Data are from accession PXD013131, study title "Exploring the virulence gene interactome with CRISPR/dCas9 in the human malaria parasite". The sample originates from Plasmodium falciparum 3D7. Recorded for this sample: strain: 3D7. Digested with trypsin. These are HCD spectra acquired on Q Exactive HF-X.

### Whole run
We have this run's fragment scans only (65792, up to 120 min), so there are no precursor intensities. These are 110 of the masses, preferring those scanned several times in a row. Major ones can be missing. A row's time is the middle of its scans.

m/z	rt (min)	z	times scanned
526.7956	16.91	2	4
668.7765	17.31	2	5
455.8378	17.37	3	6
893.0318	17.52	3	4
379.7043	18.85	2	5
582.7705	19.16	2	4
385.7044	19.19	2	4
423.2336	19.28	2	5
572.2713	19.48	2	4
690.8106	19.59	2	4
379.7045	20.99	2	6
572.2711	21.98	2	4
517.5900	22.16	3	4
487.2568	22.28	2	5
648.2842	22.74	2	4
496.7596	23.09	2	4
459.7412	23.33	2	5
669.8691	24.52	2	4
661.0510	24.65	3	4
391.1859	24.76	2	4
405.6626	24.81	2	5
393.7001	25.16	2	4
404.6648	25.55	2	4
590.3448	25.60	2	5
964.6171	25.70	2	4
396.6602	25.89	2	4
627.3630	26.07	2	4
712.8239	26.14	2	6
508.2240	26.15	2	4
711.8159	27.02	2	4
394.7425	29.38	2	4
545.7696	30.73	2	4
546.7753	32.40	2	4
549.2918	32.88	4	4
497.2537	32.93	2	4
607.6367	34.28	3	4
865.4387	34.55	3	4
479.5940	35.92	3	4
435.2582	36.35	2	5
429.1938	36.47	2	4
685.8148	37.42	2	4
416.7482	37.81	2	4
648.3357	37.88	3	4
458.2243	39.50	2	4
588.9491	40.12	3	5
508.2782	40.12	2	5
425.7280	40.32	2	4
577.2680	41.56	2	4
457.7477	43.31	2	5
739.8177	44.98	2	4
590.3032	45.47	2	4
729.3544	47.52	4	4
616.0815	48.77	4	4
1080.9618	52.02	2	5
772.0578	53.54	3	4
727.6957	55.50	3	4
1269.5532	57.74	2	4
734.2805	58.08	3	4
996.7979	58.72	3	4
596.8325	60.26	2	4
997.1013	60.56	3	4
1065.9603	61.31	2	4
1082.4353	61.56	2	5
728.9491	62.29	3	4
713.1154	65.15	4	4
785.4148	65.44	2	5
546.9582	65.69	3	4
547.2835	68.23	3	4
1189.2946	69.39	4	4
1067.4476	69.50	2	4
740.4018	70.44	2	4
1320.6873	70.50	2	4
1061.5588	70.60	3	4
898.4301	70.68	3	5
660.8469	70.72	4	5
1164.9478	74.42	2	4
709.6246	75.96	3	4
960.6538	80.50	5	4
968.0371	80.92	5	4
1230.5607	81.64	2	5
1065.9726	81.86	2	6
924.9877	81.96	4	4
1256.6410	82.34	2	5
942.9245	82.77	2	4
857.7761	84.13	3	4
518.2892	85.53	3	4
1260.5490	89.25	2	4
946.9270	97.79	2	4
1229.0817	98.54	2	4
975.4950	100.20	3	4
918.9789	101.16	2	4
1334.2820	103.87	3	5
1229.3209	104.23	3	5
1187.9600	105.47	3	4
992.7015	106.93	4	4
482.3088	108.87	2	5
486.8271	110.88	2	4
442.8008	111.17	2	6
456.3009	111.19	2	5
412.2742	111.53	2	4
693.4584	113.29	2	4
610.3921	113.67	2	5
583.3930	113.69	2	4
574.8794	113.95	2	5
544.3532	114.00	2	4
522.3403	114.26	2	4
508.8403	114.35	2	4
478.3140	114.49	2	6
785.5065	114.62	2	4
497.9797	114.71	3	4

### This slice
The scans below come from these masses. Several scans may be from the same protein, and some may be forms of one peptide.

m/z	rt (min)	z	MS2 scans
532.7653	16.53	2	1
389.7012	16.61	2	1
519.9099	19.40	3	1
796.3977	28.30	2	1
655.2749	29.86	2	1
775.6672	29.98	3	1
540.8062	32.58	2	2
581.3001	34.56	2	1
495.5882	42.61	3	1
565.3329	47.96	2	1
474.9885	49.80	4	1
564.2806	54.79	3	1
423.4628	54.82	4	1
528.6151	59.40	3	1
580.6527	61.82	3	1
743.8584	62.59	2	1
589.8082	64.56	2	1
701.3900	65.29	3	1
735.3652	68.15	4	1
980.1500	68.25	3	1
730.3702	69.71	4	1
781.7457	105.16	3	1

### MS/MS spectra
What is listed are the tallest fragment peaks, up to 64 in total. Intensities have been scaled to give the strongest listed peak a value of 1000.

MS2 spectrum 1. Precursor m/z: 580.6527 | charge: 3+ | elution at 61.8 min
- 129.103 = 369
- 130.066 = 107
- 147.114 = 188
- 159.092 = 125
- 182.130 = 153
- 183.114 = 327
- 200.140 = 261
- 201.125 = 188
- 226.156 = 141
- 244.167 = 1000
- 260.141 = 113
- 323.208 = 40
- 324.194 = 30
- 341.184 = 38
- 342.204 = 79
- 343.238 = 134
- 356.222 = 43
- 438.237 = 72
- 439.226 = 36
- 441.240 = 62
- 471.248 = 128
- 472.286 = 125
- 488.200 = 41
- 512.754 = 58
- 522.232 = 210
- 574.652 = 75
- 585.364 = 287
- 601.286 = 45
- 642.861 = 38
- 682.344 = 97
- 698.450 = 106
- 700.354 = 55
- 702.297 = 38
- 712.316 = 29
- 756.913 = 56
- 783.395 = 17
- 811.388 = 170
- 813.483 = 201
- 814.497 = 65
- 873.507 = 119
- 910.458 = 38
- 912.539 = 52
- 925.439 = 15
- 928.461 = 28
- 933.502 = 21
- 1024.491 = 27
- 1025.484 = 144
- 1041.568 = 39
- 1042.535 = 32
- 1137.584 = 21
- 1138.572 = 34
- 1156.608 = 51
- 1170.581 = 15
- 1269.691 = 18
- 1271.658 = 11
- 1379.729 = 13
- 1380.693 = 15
Matches:
1. QVLDKDEVDILEVPK, 99%
Annotation:
y2 244.17
y1-H2O 129.10
y5 585.36
a2 200.14
y7 813.48
y1 147.11
b7-NH3 811.39
b9-NH3 1025.48
y2-H2O 226.16
y3 343.24
DILE internal 471.25
y4 472.29
y6 698.45
b6-NH3 682.34
DIL internal 342.20
parent-H2O 3+ 574.65
b4-H2O 438.24
b9-H2O 2+ 512.75
y13 2+ 756.91
y8 912.54
y10 1156.61
ILE internal 356.22
DKDE internal 488.20
b3-H2O 323.21
y9 1041.57
y11 2+ 642.86
b8-NH3 910.46
b6-H2O 2+ 341.18
b4-NH3 439.23
b10-NH3 1138.57
b3-NH3 324.19
b9-H2O 1024.49
b10-H2O 1137.58
b12-NH3 1380.69
b12-H2O 1379.73

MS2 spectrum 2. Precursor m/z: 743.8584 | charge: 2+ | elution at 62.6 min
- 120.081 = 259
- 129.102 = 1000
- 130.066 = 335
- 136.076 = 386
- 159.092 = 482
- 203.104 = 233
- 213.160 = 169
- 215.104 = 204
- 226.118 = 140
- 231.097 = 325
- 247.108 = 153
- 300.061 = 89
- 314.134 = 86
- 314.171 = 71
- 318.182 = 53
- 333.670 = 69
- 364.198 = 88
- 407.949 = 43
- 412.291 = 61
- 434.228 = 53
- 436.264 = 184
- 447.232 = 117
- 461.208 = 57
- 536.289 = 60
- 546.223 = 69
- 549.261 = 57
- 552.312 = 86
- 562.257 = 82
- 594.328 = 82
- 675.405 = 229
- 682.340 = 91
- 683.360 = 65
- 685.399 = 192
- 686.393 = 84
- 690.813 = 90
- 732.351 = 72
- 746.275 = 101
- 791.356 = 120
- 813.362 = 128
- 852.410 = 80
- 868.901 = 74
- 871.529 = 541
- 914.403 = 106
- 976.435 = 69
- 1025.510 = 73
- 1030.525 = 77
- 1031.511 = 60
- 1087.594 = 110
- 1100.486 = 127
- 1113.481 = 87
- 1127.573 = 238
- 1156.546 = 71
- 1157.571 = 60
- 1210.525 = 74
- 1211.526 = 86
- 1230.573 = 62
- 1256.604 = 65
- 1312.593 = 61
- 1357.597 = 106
Matches:
1. TEEPSDYLYLTR, 80%
Annotation:
Y immonium 136.08
b2 231.10
y9 1127.57
a2 203.10
y4 552.31
y8 1030.53
y10 1256.60
b11 1312.59

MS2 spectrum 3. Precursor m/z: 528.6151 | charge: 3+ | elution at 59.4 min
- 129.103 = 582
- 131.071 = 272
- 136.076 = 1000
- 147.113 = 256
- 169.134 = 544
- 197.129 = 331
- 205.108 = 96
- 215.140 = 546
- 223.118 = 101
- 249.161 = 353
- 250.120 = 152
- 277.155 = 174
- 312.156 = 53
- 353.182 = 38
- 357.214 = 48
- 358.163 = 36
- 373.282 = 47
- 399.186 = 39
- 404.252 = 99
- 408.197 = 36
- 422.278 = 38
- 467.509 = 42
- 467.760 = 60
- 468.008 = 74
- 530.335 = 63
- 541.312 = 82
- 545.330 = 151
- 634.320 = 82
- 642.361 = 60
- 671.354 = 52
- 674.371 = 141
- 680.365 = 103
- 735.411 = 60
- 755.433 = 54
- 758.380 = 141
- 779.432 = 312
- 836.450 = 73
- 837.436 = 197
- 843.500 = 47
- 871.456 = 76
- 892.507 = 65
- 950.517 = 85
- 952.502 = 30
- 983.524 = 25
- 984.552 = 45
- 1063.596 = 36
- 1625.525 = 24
Matches:
1. NYDKIIYEGDLLK, 99%
Annotation:
Y immonium 136.08
y1-H2O 129.10
y1 147.11
y7 837.44
a2 250.12
y5 545.33
y6 674.37
y8 950.52
b5 634.32
DKI internal 357.21
y3 373.28
y9 1063.60

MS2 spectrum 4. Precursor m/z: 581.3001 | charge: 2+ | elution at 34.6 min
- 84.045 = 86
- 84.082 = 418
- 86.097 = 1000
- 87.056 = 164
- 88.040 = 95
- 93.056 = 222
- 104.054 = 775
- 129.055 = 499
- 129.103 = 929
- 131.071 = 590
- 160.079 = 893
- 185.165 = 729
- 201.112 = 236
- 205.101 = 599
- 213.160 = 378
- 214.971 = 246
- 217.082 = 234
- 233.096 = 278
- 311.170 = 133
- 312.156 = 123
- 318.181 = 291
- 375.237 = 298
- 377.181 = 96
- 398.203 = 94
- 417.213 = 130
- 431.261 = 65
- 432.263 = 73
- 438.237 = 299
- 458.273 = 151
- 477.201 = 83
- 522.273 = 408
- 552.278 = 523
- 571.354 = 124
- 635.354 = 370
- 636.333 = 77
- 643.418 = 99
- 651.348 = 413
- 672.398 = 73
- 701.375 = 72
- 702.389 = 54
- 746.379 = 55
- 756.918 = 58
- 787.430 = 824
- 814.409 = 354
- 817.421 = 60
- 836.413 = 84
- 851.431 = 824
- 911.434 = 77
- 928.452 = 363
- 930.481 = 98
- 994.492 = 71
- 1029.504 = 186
Matches: unassigned
Part of the spectrum fits: MTNYVNYGAK, charge 2, m/z 580.77; its peaks: b2 233.10, y4 438.24, y5 552.28, y6 651.35, y7 814.41, y8 928.45, y9 1029.50

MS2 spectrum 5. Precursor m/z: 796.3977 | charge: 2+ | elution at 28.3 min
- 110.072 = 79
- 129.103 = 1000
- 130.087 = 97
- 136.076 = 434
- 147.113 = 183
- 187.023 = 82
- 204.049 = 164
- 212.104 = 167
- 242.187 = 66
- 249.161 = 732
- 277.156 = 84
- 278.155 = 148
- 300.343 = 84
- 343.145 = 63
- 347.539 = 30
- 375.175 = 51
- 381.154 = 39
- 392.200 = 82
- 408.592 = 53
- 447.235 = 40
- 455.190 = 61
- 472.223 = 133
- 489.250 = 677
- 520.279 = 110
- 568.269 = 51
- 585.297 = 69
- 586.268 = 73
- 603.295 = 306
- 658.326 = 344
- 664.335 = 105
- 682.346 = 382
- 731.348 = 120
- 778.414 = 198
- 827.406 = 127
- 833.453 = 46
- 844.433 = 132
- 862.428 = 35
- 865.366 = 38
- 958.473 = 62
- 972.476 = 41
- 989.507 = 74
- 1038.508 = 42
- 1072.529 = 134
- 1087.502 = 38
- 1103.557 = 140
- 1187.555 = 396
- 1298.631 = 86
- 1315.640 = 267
Matches:
1. YIKDNNLQNPNMK, 99%
Annotation:
y1-H2O 129.10
a2 249.16
y4 489.25
Y immonium 136.08
y10 1187.56
y11 2+ 658.33
y5 603.30
y11 1315.64
y1 147.11
NP internal 212.10
y2 278.16
b9 1103.56
y9 1072.53
y4-NH3 472.22
y7 844.43
y7-NH3 827.41
y6 731.35
b4 520.28
y1-NH3 130.09
y11-NH3 1298.63
b2 277.16
y3 392.20
b8 989.51
y5-NH3 586.27
IK internal 242.19
PNM internal 343.15
y8 958.47
y3-NH3 375.18
b8-NH3 972.48

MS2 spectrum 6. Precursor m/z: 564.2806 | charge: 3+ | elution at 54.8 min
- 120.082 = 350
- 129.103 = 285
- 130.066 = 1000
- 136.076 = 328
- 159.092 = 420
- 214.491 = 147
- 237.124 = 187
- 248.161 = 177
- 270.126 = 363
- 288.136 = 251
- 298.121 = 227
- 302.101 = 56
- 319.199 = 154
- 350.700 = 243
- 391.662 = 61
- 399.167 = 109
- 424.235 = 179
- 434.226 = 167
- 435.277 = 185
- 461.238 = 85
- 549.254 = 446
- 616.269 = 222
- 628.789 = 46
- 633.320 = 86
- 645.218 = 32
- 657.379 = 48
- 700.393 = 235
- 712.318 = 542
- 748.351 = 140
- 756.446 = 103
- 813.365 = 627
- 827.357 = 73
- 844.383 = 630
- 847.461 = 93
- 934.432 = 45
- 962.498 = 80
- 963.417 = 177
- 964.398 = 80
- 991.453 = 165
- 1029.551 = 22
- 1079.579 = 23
Matches:
1. ERTDNLDFHQFLR, 90%
Annotation:
b7 844.38
F immonium 120.08
y5 2+ 350.70
y5 700.39
b5 616.27
y3 435.28
y6 2+ 424.24
b8 991.45
y6 847.46
y7 962.50
b7-NH3 827.36
b10 2+ 628.79

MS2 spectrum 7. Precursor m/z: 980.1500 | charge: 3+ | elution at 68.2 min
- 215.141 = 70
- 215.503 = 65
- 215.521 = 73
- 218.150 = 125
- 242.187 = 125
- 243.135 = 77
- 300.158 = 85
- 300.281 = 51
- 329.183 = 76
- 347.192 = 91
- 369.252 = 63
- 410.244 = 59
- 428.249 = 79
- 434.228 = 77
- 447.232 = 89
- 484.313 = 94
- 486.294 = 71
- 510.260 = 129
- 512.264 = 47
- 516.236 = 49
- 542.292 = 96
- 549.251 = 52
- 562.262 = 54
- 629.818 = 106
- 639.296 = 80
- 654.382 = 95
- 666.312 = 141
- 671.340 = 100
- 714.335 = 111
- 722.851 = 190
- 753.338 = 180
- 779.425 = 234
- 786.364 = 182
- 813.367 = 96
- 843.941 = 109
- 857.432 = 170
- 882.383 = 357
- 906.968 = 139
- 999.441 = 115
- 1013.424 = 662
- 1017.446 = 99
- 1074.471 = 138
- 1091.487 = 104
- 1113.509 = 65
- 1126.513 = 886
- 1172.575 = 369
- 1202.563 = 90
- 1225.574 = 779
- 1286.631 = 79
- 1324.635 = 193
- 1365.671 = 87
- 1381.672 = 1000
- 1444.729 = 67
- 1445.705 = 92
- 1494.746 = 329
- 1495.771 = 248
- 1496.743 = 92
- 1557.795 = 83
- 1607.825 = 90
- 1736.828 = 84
Matches:
1. ADLKNEDNSSKELIGVVIMENEYEAK, 99%
Annotation:
y12 1381.67
y9 1126.51
y10 1225.57
y8 1013.42
y7 882.38
y13 1494.75
y11 1324.64
b13 2+ 722.85
b7 786.36
y6 753.34
b16 2+ 857.43
b12 2+ 666.31
b17 2+ 906.97
b10 1074.47
y4 510.26
y2 218.15
LK internal 242.19
b13-NH3 2+ 714.34
b6 671.34
b5 542.29
KELI internal 484.31
y3 347.19
b11 1202.56
y14 1607.83
b3 300.16
b14 1557.80
y5 639.30
b4 428.25
EL internal 243.14
y3-H2O 329.18
EL-CO internal 215.14
b4-H2O 410.24

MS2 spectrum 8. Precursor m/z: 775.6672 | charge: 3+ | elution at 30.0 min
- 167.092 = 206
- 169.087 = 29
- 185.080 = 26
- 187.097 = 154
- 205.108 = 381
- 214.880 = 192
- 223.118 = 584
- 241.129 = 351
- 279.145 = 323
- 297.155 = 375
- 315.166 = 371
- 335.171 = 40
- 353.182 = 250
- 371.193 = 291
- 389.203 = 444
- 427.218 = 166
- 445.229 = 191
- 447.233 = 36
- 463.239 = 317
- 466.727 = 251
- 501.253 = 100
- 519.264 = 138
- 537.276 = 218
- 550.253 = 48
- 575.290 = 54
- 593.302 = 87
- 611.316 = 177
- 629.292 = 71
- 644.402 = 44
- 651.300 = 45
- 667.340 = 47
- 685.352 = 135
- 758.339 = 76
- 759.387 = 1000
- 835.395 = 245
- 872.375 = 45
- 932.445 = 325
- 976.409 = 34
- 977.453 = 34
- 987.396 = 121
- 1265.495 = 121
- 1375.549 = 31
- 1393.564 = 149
Matches:
1. LRDEDENDYDQPPSTSSSNR, 90%
Annotation:
y9 932.45
y9 2+ 466.73
y8 835.40
b11 1393.56
b10 1265.50
b8 987.40
b6 758.34
b5 629.29
y5 550.25
y6 651.30
b7 872.38
b11-H2O 1375.55

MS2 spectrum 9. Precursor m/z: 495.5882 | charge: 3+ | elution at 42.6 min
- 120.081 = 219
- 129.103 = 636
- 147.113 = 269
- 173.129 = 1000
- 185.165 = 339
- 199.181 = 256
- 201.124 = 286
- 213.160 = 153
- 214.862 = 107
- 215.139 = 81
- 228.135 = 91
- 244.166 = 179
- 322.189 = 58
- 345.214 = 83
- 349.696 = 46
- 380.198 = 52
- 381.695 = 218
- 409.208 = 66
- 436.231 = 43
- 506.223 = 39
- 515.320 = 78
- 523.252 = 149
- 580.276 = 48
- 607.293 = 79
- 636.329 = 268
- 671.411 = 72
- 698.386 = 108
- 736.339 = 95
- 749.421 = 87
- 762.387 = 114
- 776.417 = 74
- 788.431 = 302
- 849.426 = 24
Matches:
1. AHLNNGEIINFDK, 99%
Annotation:
y1-H2O 129.10
y1 147.11
F immonium 120.08
y4 523.25
b7 736.34
y6 749.42
b6 607.29
y3 409.21
b3 322.19
b4 436.23
y4-NH3 506.22
b8 849.43

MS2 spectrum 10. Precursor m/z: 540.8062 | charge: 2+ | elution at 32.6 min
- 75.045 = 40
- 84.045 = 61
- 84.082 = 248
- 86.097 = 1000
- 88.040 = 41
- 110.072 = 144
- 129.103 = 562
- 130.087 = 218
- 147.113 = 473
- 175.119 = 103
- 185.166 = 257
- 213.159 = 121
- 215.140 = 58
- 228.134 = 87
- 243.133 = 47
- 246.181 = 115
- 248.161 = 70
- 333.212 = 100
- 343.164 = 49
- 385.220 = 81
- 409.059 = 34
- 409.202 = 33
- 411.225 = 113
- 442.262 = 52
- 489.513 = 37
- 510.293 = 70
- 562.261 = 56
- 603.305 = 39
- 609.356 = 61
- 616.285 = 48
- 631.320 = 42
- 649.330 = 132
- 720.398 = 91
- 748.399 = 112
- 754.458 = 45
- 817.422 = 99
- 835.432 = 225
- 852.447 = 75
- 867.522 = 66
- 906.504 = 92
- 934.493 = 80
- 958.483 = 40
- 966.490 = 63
Matches:
1. RLDYTVSVK, 99%
Annotation:
L/I immonium 86.10
y1-H2O 129.10
y1 147.11
K-NH3 immonium 84.08
b7 835.43
y1-NH3 130.09
b5 649.33
y2 246.18
b6 748.40
y3 333.21
b7-H2O 817.42
y8-H2O 906.50
b3 385.22
b8 934.49
b5-H2O 631.32
D immonium 88.04

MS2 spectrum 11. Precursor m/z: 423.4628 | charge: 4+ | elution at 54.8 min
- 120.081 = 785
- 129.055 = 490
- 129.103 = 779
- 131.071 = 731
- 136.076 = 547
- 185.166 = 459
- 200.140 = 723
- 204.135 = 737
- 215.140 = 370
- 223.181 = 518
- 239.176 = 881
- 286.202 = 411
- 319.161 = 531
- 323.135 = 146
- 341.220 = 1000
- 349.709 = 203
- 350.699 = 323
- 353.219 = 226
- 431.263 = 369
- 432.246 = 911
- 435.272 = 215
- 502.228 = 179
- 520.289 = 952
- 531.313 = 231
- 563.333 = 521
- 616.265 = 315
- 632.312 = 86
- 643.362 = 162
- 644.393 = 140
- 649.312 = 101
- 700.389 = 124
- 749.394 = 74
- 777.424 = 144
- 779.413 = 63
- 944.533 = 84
The same neutral mass as scan 6, in a different charge state and at about the same time. The peaks in common include that scan's b5, y3, y5 and y5 2+.
Matches:
1. ERTDNLDFHQFLR, 90%
Annotation:
F immonium 120.08
y4 563.33
y5 2+ 350.70
b5 616.27
y3 435.27
b4 502.23
y5 700.39

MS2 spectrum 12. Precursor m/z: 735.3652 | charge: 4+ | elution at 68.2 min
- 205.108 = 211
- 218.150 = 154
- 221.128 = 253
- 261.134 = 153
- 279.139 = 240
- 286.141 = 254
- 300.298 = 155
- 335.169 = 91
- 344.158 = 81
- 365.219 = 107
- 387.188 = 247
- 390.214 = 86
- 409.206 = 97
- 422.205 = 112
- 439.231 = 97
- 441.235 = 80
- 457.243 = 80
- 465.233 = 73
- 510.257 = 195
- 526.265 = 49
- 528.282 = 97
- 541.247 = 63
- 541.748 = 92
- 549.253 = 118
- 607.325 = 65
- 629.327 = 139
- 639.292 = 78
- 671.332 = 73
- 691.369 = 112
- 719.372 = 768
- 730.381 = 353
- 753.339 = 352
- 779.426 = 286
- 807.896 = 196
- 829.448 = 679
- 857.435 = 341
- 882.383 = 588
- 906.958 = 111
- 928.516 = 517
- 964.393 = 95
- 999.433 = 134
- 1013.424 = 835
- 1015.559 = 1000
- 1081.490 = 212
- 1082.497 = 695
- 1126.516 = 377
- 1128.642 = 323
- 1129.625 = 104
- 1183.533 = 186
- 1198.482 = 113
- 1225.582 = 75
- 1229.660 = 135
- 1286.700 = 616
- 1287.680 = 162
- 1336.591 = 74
The same neutral mass as scan 7, in a different charge state and at about the same time. Shared peaks include scan 7's y2, y4, y5, y6, y7, y8, y9 and y10.
Matches:
1. ADLKNEDNSSKELIGVVIMENEYEAK, 90%
Annotation:
y8 1013.42
y7 882.38
y9 1126.52
y6 753.34
b16 2+ 857.44
b15 2+ 807.90
y4 510.26
y2 218.15
b17 2+ 906.96
y5 639.29
y10 1225.58
b6 671.33

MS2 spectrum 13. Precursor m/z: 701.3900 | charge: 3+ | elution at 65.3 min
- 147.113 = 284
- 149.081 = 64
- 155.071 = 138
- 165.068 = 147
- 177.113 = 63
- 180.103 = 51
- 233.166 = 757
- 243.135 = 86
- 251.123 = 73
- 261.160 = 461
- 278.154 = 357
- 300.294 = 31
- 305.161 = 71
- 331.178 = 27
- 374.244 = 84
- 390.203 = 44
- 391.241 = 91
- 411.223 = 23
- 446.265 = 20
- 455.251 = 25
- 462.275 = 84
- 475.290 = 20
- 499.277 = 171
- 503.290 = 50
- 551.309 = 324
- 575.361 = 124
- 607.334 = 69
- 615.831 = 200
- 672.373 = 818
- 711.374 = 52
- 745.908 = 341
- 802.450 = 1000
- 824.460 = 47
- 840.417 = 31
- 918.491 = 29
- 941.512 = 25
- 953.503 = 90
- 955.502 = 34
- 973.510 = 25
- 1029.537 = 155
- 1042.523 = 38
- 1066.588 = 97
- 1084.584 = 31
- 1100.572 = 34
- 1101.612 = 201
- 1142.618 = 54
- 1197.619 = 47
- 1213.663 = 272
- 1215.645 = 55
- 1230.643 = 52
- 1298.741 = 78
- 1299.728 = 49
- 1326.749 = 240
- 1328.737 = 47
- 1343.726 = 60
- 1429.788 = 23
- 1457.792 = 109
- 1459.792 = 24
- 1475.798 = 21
Matches:
1. IIFNRINNDILRDINMK, 30%
Annotation:
y2 278.15
y1 147.11
b10 1213.66
b11 1326.75
b3 374.24
b10 2+ 607.33
b9 1100.57

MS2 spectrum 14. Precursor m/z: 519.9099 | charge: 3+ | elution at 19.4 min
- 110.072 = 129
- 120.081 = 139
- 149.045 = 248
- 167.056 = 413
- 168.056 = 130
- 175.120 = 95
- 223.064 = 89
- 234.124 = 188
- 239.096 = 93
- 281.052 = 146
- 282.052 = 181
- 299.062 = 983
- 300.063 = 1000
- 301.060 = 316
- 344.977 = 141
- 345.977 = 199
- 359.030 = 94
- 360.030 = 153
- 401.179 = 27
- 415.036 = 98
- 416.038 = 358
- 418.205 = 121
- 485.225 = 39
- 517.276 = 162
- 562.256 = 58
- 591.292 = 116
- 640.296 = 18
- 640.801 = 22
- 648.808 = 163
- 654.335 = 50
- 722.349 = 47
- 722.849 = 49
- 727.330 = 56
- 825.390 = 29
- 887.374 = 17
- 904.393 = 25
Matches:
1. NFDERNQHVNER, 99%
Annotation:
a2 234.12
y10 2+ 648.81
y4 517.28
F immonium 120.08
H immonium 110.07
y3 418.21
y9 2+ 591.29
y1 175.12
b9-NH3 2+ 562.26
y5 654.34
y11 2+ isotope 722.85
y11 2+ 722.35
y3-NH3 401.18
b7 904.39
y10-NH3 2+ isotope 640.80
y10-NH3 2+ 640.30
b7-NH3 887.37

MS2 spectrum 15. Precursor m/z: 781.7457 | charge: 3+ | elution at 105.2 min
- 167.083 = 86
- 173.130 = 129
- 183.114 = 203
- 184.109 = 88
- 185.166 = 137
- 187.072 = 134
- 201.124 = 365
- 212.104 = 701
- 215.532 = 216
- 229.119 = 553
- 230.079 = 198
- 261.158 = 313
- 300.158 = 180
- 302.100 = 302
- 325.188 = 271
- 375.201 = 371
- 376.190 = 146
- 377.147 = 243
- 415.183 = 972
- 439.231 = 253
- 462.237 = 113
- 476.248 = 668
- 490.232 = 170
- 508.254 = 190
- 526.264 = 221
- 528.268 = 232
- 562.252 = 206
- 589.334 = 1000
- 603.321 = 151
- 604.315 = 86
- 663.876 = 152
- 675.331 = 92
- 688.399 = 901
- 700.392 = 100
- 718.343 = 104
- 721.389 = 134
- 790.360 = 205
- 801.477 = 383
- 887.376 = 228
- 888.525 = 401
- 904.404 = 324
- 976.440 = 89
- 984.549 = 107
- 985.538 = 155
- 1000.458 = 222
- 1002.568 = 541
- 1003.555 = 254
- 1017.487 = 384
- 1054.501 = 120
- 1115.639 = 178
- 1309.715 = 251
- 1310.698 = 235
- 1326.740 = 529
Matches:
1. IDADIFDNLPNLNSLVLTNNK, 99%
Annotation:
y5 589.33
b4 415.18
y6 688.40
PN internal 212.10
y4 476.25
b2 229.12
y9 1002.57
y12 1326.74
y8 888.53
b9 1017.49
y7 801.48
y3 375.20
a2 201.12
b8 904.40
y2 261.16
DAD internal 302.10
NLP internal 325.19
NLPN internal 439.23
y12-NH3 1309.72
FDN internal 377.15
b5 528.27
b8-NH3 887.38
b9-NH3 1000.46
PNLNS internal 526.26
b7 790.36
DN internal 230.08
b3 300.16
y10 1115.64
IFDN internal 490.23
y9-NH3 985.54
y12 2+ 663.88
DIF internal 376.19
DA internal 187.07
y9-H2O 984.55
b6 675.33
PN-CO internal 184.11

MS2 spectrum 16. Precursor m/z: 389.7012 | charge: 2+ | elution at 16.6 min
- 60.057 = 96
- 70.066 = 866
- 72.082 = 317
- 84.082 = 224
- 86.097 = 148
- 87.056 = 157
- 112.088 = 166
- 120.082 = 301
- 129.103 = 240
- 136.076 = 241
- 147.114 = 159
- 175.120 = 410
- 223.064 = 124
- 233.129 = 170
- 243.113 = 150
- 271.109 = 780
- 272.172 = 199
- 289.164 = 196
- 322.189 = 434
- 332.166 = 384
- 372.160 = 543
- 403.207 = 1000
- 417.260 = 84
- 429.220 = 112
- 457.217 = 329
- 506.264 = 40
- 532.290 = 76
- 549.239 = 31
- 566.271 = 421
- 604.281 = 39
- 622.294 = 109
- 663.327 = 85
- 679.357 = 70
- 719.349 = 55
Matches:
1. RGGGEFR, 85%
Annotation:
y2 322.19
y1 175.12
b5 457.22
F immonium 120.08
R-NH3 immonium 112.09
a5 429.22
y6 622.29
b6 604.28

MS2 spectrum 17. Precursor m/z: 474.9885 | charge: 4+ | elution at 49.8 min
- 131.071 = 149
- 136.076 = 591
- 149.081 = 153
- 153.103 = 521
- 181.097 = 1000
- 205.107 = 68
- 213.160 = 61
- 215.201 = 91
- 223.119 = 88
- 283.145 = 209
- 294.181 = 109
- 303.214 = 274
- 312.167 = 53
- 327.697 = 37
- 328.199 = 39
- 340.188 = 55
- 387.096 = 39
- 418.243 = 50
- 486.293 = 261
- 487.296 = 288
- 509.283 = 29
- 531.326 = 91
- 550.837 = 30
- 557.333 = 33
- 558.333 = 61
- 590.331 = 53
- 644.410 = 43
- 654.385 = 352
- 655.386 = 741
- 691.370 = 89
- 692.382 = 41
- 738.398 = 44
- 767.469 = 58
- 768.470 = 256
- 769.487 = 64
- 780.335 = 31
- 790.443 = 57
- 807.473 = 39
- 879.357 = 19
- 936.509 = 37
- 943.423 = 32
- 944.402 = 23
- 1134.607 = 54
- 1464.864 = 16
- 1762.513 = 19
Matches:
1. FYPSMHPTEYIIDKR, 99%
Annotation:
Y immonium 136.08
y2 303.21
a2 283.15
y4 531.33
y6-NH3 790.44
y9 1134.61
y3 418.24
y5 644.41
y6 807.47
y7 936.51
b8-H2O 943.42

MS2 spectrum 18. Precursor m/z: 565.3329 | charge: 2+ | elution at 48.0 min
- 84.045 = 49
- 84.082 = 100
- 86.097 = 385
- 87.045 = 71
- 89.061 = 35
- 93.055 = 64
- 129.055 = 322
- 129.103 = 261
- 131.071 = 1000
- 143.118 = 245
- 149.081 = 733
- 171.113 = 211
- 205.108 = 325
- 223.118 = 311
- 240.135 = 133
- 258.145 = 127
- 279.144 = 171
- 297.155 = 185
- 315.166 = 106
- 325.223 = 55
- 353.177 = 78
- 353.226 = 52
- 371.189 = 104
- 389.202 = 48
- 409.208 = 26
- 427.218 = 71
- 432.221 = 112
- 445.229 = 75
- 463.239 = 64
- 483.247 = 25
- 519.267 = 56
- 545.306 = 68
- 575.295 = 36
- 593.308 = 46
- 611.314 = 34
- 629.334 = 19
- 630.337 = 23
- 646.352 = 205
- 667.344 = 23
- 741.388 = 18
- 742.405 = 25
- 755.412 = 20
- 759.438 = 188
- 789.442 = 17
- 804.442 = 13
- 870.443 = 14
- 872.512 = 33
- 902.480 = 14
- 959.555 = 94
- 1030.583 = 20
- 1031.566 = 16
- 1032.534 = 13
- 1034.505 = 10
Matches:
1. VASIITLGNNK, 99%
Annotation:
L/I immonium 86.10
y1-H2O 129.10
a2 143.12
b2 171.11
y6 646.35
y7 759.44
b3-H2O 240.14
b3 258.15
y4 432.22
y6-NH3 2+ 315.17
K-NH3 immonium 84.08
y9 959.56
y5 545.31
y7-NH3 742.41
y10 1030.58

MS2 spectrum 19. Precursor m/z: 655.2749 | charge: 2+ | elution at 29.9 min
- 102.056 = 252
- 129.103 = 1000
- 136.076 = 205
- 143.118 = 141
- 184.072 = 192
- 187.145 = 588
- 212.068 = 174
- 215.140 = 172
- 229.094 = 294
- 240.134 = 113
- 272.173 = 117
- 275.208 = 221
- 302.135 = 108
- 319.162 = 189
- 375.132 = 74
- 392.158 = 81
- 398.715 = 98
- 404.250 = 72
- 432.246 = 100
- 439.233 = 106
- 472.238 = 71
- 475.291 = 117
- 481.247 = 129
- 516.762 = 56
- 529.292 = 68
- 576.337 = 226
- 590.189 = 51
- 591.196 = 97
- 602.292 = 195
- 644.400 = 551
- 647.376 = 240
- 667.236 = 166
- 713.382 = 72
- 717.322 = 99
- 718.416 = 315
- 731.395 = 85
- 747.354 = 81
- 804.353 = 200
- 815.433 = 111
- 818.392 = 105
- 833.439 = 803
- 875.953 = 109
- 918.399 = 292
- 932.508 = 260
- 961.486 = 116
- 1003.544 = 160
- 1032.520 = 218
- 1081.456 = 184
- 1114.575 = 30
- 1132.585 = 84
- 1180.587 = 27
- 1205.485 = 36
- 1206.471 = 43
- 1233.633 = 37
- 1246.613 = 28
Matches:
1. NNYNSDYYTR, 99%
Annotation:
b2 229.09
y7 918.40
Y immonium 136.08
y6 804.35
y4 602.29
y8 1081.46
b2-NH3 212.07
y3 439.23
y5 717.32
b3 392.16
b3-NH3 375.13

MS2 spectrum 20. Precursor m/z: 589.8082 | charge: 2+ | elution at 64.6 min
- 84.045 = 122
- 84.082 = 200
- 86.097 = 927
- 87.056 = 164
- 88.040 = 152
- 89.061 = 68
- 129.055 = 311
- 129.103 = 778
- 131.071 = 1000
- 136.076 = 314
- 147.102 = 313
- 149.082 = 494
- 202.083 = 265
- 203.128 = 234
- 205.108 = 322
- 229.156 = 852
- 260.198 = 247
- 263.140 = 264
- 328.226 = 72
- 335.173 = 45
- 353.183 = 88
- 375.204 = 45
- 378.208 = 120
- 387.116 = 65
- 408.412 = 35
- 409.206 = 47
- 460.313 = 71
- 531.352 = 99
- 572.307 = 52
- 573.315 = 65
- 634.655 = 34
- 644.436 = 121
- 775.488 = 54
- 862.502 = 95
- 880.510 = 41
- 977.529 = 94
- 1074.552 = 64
Matches:
1. NSDSMIASLKI, 99%
Annotation:
L/I immonium 86.10
b2 202.08
y2 260.20
K-NH3 immonium 84.08
a1 87.06
D immonium 88.04
y6 644.44
y5 531.35
y8 862.50
y9 977.53
y4 460.31
b4-NH3 387.12
y7 775.49

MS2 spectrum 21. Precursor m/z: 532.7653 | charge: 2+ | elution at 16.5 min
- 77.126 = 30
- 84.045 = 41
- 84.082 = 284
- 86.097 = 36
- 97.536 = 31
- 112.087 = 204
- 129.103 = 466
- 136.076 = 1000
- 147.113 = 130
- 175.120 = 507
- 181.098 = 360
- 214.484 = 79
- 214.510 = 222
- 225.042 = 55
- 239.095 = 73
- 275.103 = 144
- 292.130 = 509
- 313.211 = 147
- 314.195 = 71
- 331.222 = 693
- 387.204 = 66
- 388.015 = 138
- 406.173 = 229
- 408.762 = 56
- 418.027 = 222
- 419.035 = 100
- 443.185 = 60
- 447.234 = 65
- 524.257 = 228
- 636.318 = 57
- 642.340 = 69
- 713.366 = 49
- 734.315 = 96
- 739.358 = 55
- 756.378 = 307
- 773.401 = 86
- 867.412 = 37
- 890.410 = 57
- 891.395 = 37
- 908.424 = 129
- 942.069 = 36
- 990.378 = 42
Matches:
1. YQNVNDRR, 95%
Annotation:
Y immonium 136.08
y2 331.22
b2 292.13
y1 175.12
y6-NH3 756.38
b3 406.17
parent-NH3 2+ 524.26
R-NH3 immonium 112.09
y2-H2O 313.21
b2-NH3 275.10
b6 734.32
y6 773.40
y2-NH3 314.20
y5-NH3 642.34
y6 2+ 387.20
b7 890.41
Q-NH3 immonium 84.05

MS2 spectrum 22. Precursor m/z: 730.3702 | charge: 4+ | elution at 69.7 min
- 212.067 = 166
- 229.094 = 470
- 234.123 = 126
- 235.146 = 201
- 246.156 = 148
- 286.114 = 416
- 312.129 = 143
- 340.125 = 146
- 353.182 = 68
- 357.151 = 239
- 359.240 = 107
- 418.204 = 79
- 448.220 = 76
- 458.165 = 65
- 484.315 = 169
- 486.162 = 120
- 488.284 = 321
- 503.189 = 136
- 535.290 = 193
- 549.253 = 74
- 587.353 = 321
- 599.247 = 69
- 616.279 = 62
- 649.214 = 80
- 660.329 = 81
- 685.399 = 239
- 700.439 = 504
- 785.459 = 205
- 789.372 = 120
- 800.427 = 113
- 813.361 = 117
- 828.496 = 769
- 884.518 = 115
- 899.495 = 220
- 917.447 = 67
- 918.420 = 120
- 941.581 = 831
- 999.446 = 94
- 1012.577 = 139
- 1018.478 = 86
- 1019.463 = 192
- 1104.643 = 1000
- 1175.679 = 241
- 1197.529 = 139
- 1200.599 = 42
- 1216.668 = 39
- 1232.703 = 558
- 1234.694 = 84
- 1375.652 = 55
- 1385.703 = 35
Matches:
1. KEILPFGVSNSELEDKLTEEELNER, 90%
Annotation:
b7 785.46
y8 1019.46
b4 484.32
y7 918.42
y6 789.37
b8 884.52
y5 660.33
y3 418.20
y15 2+ 917.45
y11 1375.65

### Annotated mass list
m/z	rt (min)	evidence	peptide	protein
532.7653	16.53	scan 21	YQNVNDRR	Plasmodium RESA N-terminal domain-containing protein (Q8IAK9)
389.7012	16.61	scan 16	RGGGEFR	Single-strand telomeric DNA-binding protein GBP2, putative (Q8IJX3)
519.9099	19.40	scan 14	NFDERNQHVNER	Plasmodium RESA N-terminal domain-containing protein (Q8IAK9)
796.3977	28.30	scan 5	YIKDNNLQNPNMK	SWIB/MDM2 domain-containing protein (C0H4E7)
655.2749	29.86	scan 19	NNYNSDYYTR	Plasmodium RESA N-terminal domain-containing protein (Q8IAK9)
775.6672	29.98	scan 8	LRDEDENDYDQPPSTSSSNR	Plasmodium RESA N-terminal domain-containing protein (Q8IAK9)
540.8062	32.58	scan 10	RLDYTVSVK	Plasmodium RESA N-terminal domain-containing protein (Q8IAK9)
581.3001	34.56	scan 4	unknown	-
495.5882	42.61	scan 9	AHLNNGEIINFDK	Apoptosis-inducing factor, putative (Q8IBP8)
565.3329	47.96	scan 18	VASIITLGNNK	Apoptosis-inducing factor, putative (Q8IBP8)
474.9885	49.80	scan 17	FYPSMHPTEYIIDKR	Apoptosis-inducing factor, putative (Q8IBP8)
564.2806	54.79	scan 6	ERTDNLDFHQFLR	Plasmodium RESA N-terminal domain-containing protein (Q8IAK9)
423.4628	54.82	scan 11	ERTDNLDFHQFLR	Plasmodium RESA N-terminal domain-containing protein (Q8IAK9)
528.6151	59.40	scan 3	NYDKIIYEGDLLK	Apoptosis-inducing factor, putative (Q8IBP8)
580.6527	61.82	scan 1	QVLDKDEVDILEVPK	SWIB/MDM2 domain-containing protein (C0H4E7)
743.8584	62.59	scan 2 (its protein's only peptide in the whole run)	TEEPSDYLYLTR (uncertain)	Uncharacterized protein (A0A143ZWS9), if the peptide is right (rests on one peptide)
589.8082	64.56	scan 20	NSDSMIASLKI	Apoptosis-inducing factor, putative (Q8IBP8)
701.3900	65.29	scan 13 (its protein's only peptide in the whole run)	IIFNRINNDILRDINMK (only a guess)	C2H2-type domain-containing protein (Q8IAP8), if the peptide is right (rests on one peptide)
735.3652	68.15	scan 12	ADLKNEDNSSKELIGVVIMENEYEAK	Single-strand telomeric DNA-binding protein GBP2, putative (Q8IJX3)
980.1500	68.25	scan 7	ADLKNEDNSSKELIGVVIMENEYEAK	Single-strand telomeric DNA-binding protein GBP2, putative (Q8IJX3)
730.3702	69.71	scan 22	KEILPFGVSNSELEDKLTEEELNER	Plasmodium RESA N-terminal domain-containing protein (Q8IAK9)
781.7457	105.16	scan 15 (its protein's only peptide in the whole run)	IDADIFDNLPNLNSLVLTNNK	U2 small nuclear ribonucleoprotein A', putative (C0H5L8) (rests on one peptide)

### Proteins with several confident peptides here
- Scans 1 and 5: 2 peptides of SWIB/MDM2 domain-containing protein (PF3D7_0518200, C0H4E7). These scans cover residues 82-94 and 105-119 of its 131 residues.
- Scans 3, 9, 17, 18 and 20: 5 peptides of Apoptosis-inducing factor, putative (PF3D7_0720400, Q8IBP8). These scans cover residues 314-326, 426-440, 572-584, 597-607 and 632-642 of its 642 residues.
- Scans 6, 8, 10, 11, 14, 19, 21 and 22: 7 peptides of Plasmodium RESA N-terminal domain-containing protein (PF3D7_0801000, Q8IAK9). These scans cover residues 767-786, 996-1015, 1033-1042, 1066-1090, 1093-1101 and 1162-1174 of its 1219 residues.
- Scans 7, 12 and 16: 2 peptides of Single-strand telomeric DNA-binding protein GBP2, putative (PF3D7_1006800, Q8IJX3). These scans cover residues 139-145 and 197-222 of its 246 residues.